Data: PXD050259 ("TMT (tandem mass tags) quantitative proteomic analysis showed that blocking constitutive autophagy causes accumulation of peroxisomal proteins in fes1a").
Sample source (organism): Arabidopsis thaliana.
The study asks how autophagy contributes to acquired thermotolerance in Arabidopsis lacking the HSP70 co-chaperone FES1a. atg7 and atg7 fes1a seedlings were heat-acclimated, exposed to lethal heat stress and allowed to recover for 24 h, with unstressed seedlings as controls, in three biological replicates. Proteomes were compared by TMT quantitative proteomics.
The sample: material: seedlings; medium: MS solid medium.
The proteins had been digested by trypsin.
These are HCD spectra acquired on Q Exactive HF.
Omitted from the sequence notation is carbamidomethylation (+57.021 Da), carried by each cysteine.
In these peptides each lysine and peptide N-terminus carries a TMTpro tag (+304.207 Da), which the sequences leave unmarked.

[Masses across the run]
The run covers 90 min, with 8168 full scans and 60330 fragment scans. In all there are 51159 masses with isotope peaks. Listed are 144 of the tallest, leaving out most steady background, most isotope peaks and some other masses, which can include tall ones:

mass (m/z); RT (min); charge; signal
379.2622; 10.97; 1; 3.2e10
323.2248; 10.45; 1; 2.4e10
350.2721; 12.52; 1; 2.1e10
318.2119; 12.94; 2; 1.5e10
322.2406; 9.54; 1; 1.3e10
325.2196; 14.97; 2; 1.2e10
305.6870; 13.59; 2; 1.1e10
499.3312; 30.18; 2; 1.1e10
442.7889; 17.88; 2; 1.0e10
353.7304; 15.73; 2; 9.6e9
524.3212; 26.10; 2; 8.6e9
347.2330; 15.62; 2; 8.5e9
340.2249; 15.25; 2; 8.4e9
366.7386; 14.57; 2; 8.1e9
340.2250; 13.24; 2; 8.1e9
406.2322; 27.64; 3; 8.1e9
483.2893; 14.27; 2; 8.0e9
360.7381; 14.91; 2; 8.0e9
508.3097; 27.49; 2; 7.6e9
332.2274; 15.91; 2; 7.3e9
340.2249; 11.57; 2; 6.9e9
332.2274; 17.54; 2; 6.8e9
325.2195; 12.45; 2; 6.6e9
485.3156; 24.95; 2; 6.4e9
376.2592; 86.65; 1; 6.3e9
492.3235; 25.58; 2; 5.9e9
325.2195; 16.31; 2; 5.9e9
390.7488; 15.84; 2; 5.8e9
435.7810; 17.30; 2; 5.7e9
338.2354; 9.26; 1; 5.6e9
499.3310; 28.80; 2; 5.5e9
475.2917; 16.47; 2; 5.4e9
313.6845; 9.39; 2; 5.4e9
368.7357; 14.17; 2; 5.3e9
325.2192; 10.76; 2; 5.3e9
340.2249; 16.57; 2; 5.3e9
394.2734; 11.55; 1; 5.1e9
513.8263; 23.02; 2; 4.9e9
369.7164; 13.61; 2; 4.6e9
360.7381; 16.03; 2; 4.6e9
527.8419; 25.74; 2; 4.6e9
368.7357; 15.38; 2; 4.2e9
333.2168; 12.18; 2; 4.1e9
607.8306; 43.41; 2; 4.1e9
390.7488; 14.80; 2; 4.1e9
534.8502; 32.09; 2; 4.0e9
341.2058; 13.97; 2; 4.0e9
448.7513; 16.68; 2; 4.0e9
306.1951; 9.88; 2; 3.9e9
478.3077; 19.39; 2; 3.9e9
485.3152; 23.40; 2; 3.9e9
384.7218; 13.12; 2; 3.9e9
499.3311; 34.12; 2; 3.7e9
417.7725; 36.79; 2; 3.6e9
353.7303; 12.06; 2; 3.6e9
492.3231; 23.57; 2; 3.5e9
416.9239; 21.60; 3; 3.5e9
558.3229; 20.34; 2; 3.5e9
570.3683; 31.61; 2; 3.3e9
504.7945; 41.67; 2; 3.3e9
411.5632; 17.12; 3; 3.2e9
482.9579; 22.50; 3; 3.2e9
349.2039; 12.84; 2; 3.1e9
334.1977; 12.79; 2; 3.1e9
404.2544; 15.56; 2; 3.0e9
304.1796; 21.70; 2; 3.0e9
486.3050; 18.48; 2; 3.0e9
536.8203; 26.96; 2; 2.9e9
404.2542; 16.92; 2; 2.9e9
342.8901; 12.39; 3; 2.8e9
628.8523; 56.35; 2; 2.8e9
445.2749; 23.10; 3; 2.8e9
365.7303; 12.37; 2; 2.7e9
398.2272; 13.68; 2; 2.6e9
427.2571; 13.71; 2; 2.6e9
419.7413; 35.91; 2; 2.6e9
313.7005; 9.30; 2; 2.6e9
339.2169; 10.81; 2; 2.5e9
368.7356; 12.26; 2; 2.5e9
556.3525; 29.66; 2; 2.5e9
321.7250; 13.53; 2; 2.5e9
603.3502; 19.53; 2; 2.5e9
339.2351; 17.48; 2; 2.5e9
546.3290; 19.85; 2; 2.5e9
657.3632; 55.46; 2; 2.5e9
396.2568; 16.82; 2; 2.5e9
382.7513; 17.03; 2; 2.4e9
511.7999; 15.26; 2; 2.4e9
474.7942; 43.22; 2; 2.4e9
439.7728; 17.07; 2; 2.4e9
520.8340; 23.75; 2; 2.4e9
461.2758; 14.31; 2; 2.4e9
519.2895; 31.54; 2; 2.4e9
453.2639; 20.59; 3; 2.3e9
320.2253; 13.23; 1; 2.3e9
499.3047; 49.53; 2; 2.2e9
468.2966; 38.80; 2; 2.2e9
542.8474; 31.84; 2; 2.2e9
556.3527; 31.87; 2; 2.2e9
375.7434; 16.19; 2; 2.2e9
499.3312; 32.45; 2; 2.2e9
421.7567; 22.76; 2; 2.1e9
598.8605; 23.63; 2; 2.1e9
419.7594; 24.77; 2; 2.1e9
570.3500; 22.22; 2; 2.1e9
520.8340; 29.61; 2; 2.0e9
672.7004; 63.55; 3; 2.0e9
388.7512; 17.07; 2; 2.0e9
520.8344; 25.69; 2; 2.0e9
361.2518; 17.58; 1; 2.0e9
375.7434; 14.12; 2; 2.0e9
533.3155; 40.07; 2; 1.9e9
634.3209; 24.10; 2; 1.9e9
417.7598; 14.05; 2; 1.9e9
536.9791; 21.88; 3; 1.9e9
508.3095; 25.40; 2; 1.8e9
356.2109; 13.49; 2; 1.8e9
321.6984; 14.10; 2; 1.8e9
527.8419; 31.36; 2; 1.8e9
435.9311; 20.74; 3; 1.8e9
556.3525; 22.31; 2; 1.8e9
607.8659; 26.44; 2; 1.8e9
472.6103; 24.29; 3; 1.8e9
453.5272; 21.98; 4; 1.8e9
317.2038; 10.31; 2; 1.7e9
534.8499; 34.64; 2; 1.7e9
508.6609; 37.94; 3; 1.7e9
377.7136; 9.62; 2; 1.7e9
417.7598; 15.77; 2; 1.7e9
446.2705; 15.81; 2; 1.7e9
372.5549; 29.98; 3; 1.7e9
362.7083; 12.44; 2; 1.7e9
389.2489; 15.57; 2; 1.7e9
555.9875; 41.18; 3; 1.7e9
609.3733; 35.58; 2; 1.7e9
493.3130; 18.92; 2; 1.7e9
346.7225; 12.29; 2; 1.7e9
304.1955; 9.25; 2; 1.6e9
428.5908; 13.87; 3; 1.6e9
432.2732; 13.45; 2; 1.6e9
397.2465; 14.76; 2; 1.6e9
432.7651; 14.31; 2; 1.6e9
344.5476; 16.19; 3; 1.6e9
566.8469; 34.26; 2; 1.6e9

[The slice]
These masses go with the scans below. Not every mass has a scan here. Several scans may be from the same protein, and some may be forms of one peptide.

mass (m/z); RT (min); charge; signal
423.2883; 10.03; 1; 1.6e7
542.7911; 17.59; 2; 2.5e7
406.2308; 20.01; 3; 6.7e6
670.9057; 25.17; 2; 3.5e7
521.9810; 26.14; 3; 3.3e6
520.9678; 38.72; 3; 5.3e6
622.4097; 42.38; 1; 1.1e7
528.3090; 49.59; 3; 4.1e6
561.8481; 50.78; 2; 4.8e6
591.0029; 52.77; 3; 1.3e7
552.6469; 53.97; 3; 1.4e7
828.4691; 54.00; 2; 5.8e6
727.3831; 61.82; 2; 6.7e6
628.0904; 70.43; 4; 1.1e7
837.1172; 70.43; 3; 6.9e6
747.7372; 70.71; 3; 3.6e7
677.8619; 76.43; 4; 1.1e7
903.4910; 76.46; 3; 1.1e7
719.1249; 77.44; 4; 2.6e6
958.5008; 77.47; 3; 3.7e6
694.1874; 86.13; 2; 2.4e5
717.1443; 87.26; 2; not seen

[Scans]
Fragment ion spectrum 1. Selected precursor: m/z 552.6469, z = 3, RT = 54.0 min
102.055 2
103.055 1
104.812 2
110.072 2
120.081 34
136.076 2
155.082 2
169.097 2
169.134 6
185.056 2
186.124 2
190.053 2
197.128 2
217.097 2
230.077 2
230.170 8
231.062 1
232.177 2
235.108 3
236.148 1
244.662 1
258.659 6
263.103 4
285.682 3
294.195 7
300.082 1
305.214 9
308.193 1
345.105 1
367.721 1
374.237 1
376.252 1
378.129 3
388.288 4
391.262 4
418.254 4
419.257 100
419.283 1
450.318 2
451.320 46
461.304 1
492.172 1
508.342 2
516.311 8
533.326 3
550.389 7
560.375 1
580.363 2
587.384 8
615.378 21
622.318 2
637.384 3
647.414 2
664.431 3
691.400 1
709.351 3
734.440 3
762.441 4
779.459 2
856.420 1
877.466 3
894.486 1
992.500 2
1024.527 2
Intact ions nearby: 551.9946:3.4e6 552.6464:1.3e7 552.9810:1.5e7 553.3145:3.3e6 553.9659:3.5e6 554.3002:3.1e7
Peak identities: 120.081 imm(F); 169.134 int(PV-CO); 197.128 int(PV); 230.077 int(DN); 231.062 int(DD); 235.108 int(FD-CO); 263.103 int(FD); 305.214 whole tag; 345.105 int(DDN); 378.129 int(FDD); 391.262 a1; 419.257 b1; 451.320 y1; 492.172 int(FDDN); 516.311 b2; 550.389 y2; 587.384 a3; 615.378 b3; 664.431 y3; 762.441 b4; 779.459 y4; 877.466 b5; 894.486 y5; 992.500 b6; 1024.527 y6-NH3
Shortlist:
1) NPVFDDNVK | very strong
Source protein: C2 domain-containing protein (Q9FJ58)

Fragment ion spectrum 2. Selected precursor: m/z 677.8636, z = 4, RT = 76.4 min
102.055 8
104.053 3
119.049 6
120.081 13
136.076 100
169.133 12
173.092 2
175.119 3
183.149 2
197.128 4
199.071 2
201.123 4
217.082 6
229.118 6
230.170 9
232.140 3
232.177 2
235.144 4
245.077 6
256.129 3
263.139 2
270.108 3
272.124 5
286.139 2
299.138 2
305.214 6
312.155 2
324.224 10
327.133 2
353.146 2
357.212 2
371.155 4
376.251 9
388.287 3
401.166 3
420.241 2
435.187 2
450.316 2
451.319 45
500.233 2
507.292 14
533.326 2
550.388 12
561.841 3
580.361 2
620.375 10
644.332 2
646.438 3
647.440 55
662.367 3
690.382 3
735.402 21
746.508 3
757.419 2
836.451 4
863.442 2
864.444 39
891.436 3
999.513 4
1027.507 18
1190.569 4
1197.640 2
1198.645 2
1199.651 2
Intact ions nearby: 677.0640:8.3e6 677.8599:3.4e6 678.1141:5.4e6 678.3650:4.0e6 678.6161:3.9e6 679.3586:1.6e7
Peak identities: 102.055 imm(E); 104.053 imm(M); 136.076 imm(Y); 169.133 int(VP-CO); 173.092 int(TA); 197.128 int(VP); 199.071 int(DT-H2O); 201.123 int(TV); 217.082 int(DT); 229.118 int(LD); 235.144 int(YV-CO); 245.077 int(DE); 263.139 int(YV); 272.124 int(VGD); 286.139 int(GDI); 299.138 int(YY-CO); 305.214 whole tag; 324.224 y3²⁺; 327.133 int(YY); 376.251 b1; 401.166 int(GDID); 435.187 int(YVGD); 451.319 y1; 507.292 b2; 550.388 y2; 620.375 b3; 647.440 y3; 735.402 b4; 746.508 y4; 836.451 a5; 864.444 b5; 999.513 a6; 1027.507 b6; 1190.569 b7
Shortlist:
1) AMLDEYYVGDIDTATVPVK | very strong
Source protein: Cytochrome B5 isoform D (CYTB5-D, Q9ZWT2)

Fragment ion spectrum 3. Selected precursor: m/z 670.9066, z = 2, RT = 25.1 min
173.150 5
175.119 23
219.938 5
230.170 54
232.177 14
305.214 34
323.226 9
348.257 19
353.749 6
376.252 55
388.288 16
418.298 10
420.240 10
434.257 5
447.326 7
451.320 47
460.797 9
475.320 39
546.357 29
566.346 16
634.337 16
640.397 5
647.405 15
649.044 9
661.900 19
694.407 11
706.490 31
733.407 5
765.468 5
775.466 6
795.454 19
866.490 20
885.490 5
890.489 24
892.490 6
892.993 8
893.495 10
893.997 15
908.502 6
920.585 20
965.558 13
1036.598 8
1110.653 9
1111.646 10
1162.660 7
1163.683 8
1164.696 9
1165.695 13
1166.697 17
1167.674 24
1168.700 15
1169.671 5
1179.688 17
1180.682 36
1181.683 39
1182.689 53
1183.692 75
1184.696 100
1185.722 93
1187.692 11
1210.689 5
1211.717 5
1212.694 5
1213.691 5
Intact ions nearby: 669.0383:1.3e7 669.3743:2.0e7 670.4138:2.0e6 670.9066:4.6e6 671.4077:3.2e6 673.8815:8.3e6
Peak identities: 305.214 whole tag; 348.257 a1; 376.252 b1; 447.326 a2; 451.320 y1; 475.320 b2; 546.357 b3; 566.346 y2; 647.405 b4; 661.900 p-H2O²⁺; 694.407 y3; 775.466 b5; 795.454 y4; 866.490 y5; 890.489 b6; 965.558 y6
Shortlist:
1) AVATQDK | very strong
Source protein: Cytochrome B5 isoform D (CYTB5-D, Q9ZWT2)

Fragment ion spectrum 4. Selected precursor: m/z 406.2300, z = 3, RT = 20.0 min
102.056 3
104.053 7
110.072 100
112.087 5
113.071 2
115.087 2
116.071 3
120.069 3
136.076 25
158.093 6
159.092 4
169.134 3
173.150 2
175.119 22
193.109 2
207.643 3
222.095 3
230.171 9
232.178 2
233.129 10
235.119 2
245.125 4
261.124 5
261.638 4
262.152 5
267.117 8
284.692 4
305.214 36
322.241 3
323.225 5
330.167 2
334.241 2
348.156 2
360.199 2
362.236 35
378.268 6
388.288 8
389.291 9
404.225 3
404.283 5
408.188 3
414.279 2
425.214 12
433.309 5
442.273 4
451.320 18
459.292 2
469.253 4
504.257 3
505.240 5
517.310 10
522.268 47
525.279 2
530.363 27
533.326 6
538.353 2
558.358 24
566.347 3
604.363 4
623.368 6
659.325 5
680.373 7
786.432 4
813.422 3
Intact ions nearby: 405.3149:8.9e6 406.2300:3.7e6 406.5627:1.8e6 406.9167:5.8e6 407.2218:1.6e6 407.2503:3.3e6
Peak identities: 110.072 imm(H); 112.087 imm(R-NH3); 136.076 imm(Y); 158.093 y1-NH3; 175.119 y1; 233.129 int(PY-CO); 235.119 int(HP); 245.125 y2-NH3; 261.124 int(PY); 261.638 y4²⁺; 262.152 y2; 305.214 whole tag; 330.167 y5²⁺; 334.241 a1; 348.156 int(PYS); 362.236 b1; 408.188 y3-NH3; 425.214 y3; 459.292 b2; 504.257 y4-H2O; 505.240 y4-NH3; 522.268 y4; 530.363 a3; 558.358 b3; 659.325 y5
Shortlist:
1) GPVHPYSR | very strong
Source protein: Protein RALF-like 34 (RALFL34, Q9FHA6)

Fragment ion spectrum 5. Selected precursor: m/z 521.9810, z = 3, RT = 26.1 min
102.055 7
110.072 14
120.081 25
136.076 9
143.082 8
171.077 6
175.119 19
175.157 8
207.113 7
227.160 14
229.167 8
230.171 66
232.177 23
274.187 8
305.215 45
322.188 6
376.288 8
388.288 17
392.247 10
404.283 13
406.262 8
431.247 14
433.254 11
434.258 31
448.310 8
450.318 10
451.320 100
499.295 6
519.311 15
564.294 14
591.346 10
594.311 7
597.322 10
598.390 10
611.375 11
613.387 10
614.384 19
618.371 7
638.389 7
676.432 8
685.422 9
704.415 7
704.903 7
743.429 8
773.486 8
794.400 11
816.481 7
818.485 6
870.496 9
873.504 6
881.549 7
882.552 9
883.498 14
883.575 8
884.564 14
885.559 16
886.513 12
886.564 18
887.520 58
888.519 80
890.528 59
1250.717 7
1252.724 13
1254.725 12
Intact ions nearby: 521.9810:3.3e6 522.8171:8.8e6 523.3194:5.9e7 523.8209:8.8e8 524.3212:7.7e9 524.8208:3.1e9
Peak identities: 305.215 whole tag; 376.288 a1; 404.283 b1; 451.320 y1; 519.311 b2; 676.432 y3; 773.486 y4
Shortlist:
1) VDDRPPQK via the M+1 peak | moderate
Source protein: Putative receptor-like protein kinase (At2g37050, Q9ZQC2), if the peptide is right

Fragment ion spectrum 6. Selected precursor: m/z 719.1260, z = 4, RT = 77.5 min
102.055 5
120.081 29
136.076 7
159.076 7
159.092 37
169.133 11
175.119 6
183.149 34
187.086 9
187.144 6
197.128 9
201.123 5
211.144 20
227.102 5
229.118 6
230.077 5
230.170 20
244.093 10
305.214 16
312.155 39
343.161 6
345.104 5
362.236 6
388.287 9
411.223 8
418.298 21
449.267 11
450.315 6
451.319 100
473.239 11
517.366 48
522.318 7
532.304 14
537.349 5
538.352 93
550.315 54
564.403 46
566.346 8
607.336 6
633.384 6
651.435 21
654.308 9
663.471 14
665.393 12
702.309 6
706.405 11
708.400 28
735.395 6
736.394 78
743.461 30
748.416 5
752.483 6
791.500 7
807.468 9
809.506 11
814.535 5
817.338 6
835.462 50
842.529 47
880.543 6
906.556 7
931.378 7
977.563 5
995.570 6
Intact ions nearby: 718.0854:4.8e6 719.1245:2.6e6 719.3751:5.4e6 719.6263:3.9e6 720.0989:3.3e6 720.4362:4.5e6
Peak identities: 120.081 imm(F); 159.076 int(GT); 159.092 imm(W); 169.133 int(VP-CO); 183.149 int(PI-CO); 197.128 int(VP); 201.123 int(LS); 211.144 int(PI); 229.118 int(LD); 230.077 int(DN); 244.093 int(DAG); 305.214 whole tag; 343.161 int(DNL); 345.104 int(DND); 362.236 b1; 449.267 b2; 451.319 y1; 473.239 int(PIFD); 522.318 a3; 532.304 b3-H2O; 538.352 y2; 550.315 b3; 651.435 y3; 702.309 int(PIFDND); 708.400 a4; 736.394 b4; 752.483 y4; 791.500 y5-H2O; 807.468 a5; 809.506 y5; 835.462 b5; 880.543 y6; 977.563 y7-H2O; 995.570 y7
Shortlist:
1) GSTWVPIFDNDDNLDAGTLSK | very strong
Source protein: Rhodanese-like domain-containing protein 11, chloroplastic (STR11, Q0WWT7)
Likely co-fragmented peptide: LVPEVPVDVNEVLK, charge 3, m/z 720.10; its peaks: 517.366 b2; 564.403 y2; 663.471 y3; 743.461 b4; 842.529 b5; 906.556 y5

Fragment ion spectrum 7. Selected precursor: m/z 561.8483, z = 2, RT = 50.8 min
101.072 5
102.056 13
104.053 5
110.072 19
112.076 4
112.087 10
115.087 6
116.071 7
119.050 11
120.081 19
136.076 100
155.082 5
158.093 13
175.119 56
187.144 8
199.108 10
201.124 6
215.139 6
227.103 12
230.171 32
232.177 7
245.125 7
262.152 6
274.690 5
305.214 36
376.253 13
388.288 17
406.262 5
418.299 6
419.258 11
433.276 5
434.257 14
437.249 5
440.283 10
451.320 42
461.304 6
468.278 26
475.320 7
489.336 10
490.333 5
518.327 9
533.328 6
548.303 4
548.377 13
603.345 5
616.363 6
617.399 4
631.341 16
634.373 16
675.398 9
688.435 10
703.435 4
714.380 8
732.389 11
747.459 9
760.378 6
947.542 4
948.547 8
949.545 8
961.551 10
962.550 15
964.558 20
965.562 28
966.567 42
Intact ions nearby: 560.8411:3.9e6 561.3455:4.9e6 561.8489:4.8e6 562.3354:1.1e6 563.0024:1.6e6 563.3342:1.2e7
Peak identities: 102.056 imm(E); 112.087 imm(R-NH3); 158.093 y1-NH3; 175.119 y1; 245.125 y2-NH3; 262.152 y2; 305.214 whole tag; 406.262 a1; 434.257 b1; 533.328 b2; 616.363 b3-H2O; 634.373 b3; 688.435 y6; 747.459 b4
Shortlist:
1) EVTLLSR via the M+1 peak | strong
2) EVTLISR via the M+1 peak | very weak
The I/L forms fit the peaks equally well.
Source protein: Putative receptor-like protein kinase (At2g37050, Q9ZQC2)

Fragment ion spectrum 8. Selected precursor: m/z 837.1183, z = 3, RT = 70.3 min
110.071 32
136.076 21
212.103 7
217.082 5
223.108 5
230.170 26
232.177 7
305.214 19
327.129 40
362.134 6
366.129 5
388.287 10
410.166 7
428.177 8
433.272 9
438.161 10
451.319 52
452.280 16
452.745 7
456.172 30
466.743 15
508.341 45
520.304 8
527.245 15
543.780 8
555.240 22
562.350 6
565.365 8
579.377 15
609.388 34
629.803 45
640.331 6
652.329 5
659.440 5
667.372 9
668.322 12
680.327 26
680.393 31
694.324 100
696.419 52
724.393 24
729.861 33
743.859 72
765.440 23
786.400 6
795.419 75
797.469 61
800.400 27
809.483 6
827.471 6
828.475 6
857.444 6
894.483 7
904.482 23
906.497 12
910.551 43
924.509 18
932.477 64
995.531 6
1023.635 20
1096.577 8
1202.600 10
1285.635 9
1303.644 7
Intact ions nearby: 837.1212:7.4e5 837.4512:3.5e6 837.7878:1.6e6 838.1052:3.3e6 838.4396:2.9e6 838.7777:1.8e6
Peak identities: 110.071 imm(H); 212.103 int(PGG); 305.214 whole tag; 327.129 int(PGGD); 451.319 y1; 452.280 b1; 456.172 int(PGGDE); 466.743 b5²⁺; 508.341 y2; 543.780 b7²⁺; 555.240 int(PGGDEV); 565.365 b2; 609.388 y3; 629.803 b9²⁺; 680.393 b3; 694.324 b10²⁺; 696.419 y4; 743.859 b11²⁺; 795.419 b4; 797.469 y5; 800.400 b12²⁺; 904.482 a5; 910.551 y6; 932.477 b5; 1023.635 y7
Shortlist:
1) FLDDHPGGDEVILTSTGK | very strong
Source protein: Cytochrome B5 isoform D (CYTB5-D, Q9ZWT2)

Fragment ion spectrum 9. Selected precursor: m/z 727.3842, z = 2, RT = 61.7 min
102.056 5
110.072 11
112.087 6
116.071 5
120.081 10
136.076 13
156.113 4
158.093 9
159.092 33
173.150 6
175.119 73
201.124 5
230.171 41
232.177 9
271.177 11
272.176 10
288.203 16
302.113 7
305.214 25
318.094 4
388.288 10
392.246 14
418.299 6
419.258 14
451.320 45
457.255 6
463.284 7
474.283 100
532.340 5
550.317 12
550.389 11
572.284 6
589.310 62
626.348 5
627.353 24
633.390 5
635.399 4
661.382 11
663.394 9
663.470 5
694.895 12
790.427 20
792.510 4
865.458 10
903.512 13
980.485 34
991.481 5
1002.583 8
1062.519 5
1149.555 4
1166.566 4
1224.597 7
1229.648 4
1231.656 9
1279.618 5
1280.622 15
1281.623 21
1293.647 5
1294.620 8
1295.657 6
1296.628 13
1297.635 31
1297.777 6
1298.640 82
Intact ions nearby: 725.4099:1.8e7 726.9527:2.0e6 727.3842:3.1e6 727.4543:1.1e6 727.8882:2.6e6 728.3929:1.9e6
Peak identities: 112.087 imm(R-NH3); 158.093 y1-NH3; 159.092 imm(W); 175.119 y1; 201.124 int(SL); 271.177 y2-NH3; 288.203 y2; 302.113 int(DW); 305.214 whole tag; 318.094 int(SDD); 392.246 b1; 457.255 y3-NH3; 463.284 b2; 474.283 y3; 550.317 b3; 572.284 y4-NH3; 589.310 y4; 663.394 b4; 865.458 b6; 980.485 b7; 991.481 y8; 1062.519 y9; 1166.566 b8
Shortlist:
1) SASLSDDWIR | very strong
Source protein: glucan endo-1,3-beta-D-glucosidase (Q8LB06)

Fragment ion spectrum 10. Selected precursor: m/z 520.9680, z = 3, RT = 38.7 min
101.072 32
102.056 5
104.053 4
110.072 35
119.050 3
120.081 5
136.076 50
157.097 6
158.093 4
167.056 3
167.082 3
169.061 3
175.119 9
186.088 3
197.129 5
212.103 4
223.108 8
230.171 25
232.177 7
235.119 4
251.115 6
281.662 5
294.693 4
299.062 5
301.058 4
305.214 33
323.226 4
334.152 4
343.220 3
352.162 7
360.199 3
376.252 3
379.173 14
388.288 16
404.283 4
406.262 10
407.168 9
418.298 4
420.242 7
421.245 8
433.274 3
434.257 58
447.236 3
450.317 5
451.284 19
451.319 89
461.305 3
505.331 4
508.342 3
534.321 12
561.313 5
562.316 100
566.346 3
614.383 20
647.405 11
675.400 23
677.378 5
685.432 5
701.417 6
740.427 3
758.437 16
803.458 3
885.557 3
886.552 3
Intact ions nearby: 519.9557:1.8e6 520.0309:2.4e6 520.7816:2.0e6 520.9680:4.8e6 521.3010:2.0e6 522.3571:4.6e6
Peak identities: 101.072 imm(Q); 102.056 imm(E); 136.076 imm(Y); 158.093 int(QG-CO); 186.088 int(QG); 305.214 whole tag; 406.262 a1; 434.257 b1; 451.319 y1; 534.321 a2; 562.316 b2; 614.383 y2; 647.405 a3; 675.400 b3; 701.417 y3; 740.427 y4-H2O; 758.437 y4; 803.458 b4
Shortlist:
1) EQLQGSYK | very strong
Source protein: hypothetical protein (At3g05850, A0A384KT86)

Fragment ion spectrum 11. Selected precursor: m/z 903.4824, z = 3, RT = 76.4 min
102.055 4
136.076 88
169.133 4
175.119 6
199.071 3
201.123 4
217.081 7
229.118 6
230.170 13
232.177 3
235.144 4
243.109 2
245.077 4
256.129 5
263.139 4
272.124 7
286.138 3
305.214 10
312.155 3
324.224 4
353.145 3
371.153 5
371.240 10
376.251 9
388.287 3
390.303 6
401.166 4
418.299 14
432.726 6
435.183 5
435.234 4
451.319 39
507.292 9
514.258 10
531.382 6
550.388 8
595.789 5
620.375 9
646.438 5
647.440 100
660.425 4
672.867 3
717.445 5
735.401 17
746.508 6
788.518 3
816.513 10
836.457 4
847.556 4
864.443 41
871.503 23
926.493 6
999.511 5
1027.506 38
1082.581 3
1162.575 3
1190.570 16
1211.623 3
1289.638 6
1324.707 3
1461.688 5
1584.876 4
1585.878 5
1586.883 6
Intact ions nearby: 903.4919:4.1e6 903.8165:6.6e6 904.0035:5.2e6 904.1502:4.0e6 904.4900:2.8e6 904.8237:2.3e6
The same neutral mass as scan 2, at another charge and at about the same time. Recurring here: that scan's b5, b6, b7, y1, y2, y3, y3²⁺ and y4.
Peak identities: 102.055 imm(E); 136.076 imm(Y); 199.071 int(DT-H2O); 201.123 int(TV); 217.081 int(DT); 229.118 int(LD); 235.144 int(YV-CO); 245.077 int(DE); 263.139 int(YV); 272.124 int(VGD); 286.138 int(GDI); 305.214 whole tag; 324.224 y3²⁺; 376.251 b1; 401.166 int(GDID); 451.319 y1; 507.292 b2; 550.388 y2; 620.375 b3; 647.440 y3; 735.401 b4; 746.508 y4; 847.556 y5; 864.443 b5; 999.511 a6; 1027.506 b6; 1162.575 a7; 1190.570 b7; 1289.638 b8; 1461.688 b10
Shortlist:
1) AMLDEYYVGDIDTATVPVK | very strong
Source protein: Cytochrome B5 isoform D (CYTB5-D, Q9ZWT2)

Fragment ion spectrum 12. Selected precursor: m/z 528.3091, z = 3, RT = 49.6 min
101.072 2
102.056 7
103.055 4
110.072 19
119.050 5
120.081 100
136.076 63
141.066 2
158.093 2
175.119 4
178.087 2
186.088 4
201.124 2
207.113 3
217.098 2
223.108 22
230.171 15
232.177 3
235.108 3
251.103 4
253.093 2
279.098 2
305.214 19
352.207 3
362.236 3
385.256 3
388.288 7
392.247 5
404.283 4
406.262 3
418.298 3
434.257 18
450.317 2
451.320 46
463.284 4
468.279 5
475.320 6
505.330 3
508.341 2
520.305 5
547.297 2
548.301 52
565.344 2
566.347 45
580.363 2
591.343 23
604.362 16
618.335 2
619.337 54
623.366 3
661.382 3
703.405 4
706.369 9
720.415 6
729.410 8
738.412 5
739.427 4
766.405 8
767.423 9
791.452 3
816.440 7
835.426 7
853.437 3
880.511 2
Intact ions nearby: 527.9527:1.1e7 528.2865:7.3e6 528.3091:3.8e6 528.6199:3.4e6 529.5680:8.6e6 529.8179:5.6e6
Peak identities: 102.056 imm(E); 110.072 imm(H); 136.076 imm(Y); 305.214 whole tag; 352.207 y3²⁺; 362.236 b1; 451.320 y1; 475.320 b2; 566.347 y2; 604.362 b3; 703.405 y3; 739.427 a4; 767.423 b4; 880.511 b5
Shortlist:
1) GLEYLHDK | strong
Source protein: Probable serine/threonine-protein kinase PBL7 (PBL7, Q0WRY5) (or a close relative)
Likely co-fragmented peptide: ENAFSYDK, charge 3, m/z 527.95; its peaks: 548.301 b2; 619.337 b3; 729.410 y3; 766.405 b4; 816.440 y4; 853.437 b5

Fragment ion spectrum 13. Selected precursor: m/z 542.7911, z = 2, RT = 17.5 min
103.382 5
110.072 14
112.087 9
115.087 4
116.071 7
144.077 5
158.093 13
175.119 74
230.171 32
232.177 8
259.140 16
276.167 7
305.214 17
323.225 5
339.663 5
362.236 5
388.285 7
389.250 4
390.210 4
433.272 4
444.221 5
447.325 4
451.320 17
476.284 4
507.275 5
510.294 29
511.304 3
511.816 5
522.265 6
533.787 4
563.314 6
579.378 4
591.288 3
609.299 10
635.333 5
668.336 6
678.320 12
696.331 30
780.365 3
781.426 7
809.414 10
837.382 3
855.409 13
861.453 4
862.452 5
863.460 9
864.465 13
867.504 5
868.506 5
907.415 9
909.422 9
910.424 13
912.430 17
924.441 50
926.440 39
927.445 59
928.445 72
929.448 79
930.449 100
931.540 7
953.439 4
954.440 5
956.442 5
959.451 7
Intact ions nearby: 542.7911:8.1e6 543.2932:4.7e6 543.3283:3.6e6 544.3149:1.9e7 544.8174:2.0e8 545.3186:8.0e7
Peak identities: 112.087 imm(R-NH3); 158.093 y1-NH3; 175.119 y1; 259.140 y2-NH3; 276.167 y2; 305.214 whole tag; 362.236 b1; 389.250 y3; 476.284 y4; 522.265 b2; 533.787 p-H2O²⁺; 563.314 y5; 591.288 b3-H2O; 609.299 b3; 668.336 a4; 678.320 b4-H2O; 696.331 b4; 809.414 b5
Shortlist:
1) GCSSITR | very strong
Source protein: Protein RALF-like 34 (RALFL34, Q9FHA6)

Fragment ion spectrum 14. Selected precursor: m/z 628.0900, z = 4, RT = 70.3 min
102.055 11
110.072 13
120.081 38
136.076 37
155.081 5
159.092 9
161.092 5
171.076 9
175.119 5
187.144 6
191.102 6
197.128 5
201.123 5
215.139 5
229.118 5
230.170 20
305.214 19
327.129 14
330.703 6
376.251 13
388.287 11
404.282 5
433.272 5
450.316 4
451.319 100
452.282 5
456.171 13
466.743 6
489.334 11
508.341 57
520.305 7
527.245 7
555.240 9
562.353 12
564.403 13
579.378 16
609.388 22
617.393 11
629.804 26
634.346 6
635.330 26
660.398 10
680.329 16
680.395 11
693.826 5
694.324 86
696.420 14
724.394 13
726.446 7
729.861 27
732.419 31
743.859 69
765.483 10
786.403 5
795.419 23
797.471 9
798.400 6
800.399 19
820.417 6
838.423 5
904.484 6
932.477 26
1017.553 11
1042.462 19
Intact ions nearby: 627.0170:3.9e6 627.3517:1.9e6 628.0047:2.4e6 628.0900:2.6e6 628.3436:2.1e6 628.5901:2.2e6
The same neutral mass as scan 8, in a different charge state and at about the same time. The peaks in common include that scan's b10²⁺, b11²⁺, b12²⁺, y1, y2, y3, y4 and y5.
Peak identities: 102.055 imm(E); 110.072 imm(H); 120.081 imm(F); 155.081 int(PG); 187.144 int(LT-CO); 197.128 int(LT-H2O); 201.123 int(LD-CO); 215.139 int(LT); 229.118 int(LD); 305.214 whole tag; 327.129 int(PGGD); 451.319 y1; 452.282 b1; 456.171 int(PGGDE); 466.743 b5²⁺; 508.341 y2; 555.240 int(PGGDEV); 609.388 y3; 629.804 b9²⁺; 680.395 b3; 694.324 b10²⁺; 696.420 y4; 743.859 b11²⁺; 795.419 b4; 797.471 y5; 800.399 b12²⁺; 904.484 a5; 932.477 b5
Shortlist:
1) FLDDHPGGDEVILTSTGK | very strong
Source protein: Cytochrome B5 isoform D (CYTB5-D, Q9ZWT2)

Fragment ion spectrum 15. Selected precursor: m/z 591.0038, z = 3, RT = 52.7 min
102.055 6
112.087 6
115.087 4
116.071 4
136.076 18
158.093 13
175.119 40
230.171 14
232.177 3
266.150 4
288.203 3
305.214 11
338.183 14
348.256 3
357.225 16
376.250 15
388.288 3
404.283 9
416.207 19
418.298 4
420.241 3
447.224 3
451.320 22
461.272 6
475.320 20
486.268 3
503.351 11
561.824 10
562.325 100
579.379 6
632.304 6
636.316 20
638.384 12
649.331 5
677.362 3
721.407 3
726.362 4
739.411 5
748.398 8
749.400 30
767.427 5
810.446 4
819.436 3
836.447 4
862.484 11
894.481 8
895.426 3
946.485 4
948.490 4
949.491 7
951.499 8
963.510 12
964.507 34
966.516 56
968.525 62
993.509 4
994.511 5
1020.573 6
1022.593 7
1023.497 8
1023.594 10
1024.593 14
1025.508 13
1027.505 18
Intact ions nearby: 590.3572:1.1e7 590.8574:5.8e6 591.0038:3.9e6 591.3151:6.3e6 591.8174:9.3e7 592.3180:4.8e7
Peak identities: 102.055 imm(E); 305.214 whole tag; 420.241 b1; 451.320 y1; 579.379 y2; 636.316 b3; 721.407 a4; 739.411 y3; 749.400 b4; 810.446 y4; 862.484 b5; 1022.593 y6
Shortlist:
1) DSELIVACQK | strong
Source protein: Rhodanese-like domain-containing protein 11, chloroplastic (STR11, Q0WWT7)

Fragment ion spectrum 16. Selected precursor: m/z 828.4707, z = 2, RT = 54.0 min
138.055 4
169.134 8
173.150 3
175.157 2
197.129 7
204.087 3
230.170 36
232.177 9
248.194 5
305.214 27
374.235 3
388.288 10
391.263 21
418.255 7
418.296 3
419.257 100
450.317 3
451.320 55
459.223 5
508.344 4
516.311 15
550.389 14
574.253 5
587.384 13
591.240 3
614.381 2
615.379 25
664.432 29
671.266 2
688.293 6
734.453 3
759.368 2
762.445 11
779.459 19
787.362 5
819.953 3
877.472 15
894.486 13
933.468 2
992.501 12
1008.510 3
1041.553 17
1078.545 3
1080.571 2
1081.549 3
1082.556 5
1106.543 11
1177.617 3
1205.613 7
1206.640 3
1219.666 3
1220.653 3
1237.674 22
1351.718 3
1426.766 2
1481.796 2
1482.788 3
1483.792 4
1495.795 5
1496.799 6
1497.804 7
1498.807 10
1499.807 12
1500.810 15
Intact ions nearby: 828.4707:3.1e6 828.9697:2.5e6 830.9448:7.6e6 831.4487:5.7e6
Same neutral mass as scan 1, in a different charge state and at about the same time. Recurring here: scan 1's b4, b5, b6, y1, y2, y3, y4 and y5.
Peak identities: 169.134 int(PV-CO); 197.129 int(PV); 305.214 whole tag; 391.263 a1; 419.257 b1; 451.320 y1; 459.223 int(PVFD); 516.311 b2; 550.389 y2; 574.253 int(PVFDD); 587.384 a3; 615.379 b3; 664.432 y3; 688.293 int(PVFDDN); 734.453 a4; 762.445 b4; 779.459 y4; 819.953 p-NH3²⁺; 877.472 b5; 894.486 y5; 992.501 b6; 1041.553 y6; 1078.545 a7; 1106.543 b7; 1177.617 a8; 1205.613 b8; 1219.666 y8-H2O; 1220.653 y8-NH3; 1237.674 y8
Shortlist:
1) NPVFDDNVK | very strong
Source protein: C2 domain-containing protein (Q9FJ58)

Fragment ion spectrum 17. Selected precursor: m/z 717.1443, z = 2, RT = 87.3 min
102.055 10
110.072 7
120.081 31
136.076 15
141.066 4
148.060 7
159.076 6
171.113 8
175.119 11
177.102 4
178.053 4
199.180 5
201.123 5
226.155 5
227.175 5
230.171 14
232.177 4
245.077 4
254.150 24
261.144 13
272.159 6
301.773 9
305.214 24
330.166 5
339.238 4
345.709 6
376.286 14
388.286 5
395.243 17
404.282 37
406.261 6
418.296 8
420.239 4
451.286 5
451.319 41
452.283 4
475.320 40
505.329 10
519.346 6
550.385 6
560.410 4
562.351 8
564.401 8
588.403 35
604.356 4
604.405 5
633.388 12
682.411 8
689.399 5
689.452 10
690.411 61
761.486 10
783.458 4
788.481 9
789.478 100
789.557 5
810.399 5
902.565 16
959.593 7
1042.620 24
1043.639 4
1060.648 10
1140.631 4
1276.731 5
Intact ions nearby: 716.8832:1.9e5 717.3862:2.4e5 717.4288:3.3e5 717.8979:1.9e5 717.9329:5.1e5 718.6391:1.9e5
Peak identities: -
Shortlist: unidentified
Part of the spectrum fits: TVGAGVIGTILE, charge 2, m/z 717.43; its peaks: 148.060 y1; 261.144 y2; 505.329 b2; 562.351 b3; 633.388 b4; 690.411 b5; 789.478 b6; 902.565 b7

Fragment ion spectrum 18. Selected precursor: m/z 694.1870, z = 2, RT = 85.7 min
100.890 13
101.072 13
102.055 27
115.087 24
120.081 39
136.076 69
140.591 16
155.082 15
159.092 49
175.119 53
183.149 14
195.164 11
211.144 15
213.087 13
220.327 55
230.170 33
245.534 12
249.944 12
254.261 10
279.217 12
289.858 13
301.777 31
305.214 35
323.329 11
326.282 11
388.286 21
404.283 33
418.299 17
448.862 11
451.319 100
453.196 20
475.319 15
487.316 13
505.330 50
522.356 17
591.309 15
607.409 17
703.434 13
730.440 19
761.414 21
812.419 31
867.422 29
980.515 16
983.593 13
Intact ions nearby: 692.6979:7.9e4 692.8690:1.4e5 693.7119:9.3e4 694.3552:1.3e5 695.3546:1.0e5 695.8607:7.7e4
Peak identities: -
Shortlist: unassigned

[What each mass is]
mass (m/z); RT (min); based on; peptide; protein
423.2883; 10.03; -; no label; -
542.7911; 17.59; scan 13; GCSSITR; RALFL34
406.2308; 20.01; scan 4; GPVHPYSR; RALFL34
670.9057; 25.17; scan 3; AVATQDK; CYTB5-D
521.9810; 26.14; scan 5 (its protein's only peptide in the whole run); VDDRPPQK via the M+1 peak (uncertain); Putative receptor-like protein kinase (Q9ZQC2), if the peptide is right (rests on one peptide)
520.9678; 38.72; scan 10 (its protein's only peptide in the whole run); EQLQGSYK; hypothetical protein (A0A384KT86) (rests on one peptide)
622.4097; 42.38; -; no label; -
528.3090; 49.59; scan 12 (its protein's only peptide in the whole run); GLEYLHDK; PBL7 (or a close relative) (rests on one peptide)
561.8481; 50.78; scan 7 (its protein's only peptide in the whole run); EVTLLSR via the M+1 peak; Putative receptor-like protein kinase (Q9ZQC2) (rests on one peptide)
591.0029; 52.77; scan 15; DSELIVACQK; STR11
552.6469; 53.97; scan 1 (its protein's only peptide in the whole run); NPVFDDNVK; C2 domain-containing protein (Q9FJ58) (rests on one peptide)
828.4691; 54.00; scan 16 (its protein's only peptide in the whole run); NPVFDDNVK; C2 domain-containing protein (Q9FJ58) (rests on one peptide)
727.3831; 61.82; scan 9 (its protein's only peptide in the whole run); SASLSDDWIR; glucan endo-1,3-beta-D-glucosidase (Q8LB06) (rests on one peptide)
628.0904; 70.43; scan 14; FLDDHPGGDEVILTSTGK; CYTB5-D
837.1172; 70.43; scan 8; FLDDHPGGDEVILTSTGK; CYTB5-D
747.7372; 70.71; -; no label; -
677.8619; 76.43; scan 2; AMLDEYYVGDIDTATVPVK; CYTB5-D
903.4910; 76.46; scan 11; AMLDEYYVGDIDTATVPVK; CYTB5-D
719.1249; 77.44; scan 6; GSTWVPIFDNDDNLDAGTLSK; STR11
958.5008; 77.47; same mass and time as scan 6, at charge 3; GSTWVPIFDNDDNLDAGTLSK; STR11
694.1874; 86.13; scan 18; no label; -
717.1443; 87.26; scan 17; no label; -

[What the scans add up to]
- Scans 2, 3, 8, 11 and 14: 3 peptides of Cytochrome B5 isoform D (CYTB5-D, Q9ZWT2). These scans cover residues 36-53, 70-88 and 99-105 of its 140 residues.
- Scans 4 and 13: 2 peptides of Protein RALF-like 34 (RALFL34, Q9FHA6). These scans cover residues 112-126 of its 129 residues.
- Scans 6 and 15: 2 peptides of Rhodanese-like domain-containing protein 11, chloroplastic (STR11, Q0WWT7). These scans cover residues 123-143 and 177-186 of its 292 residues.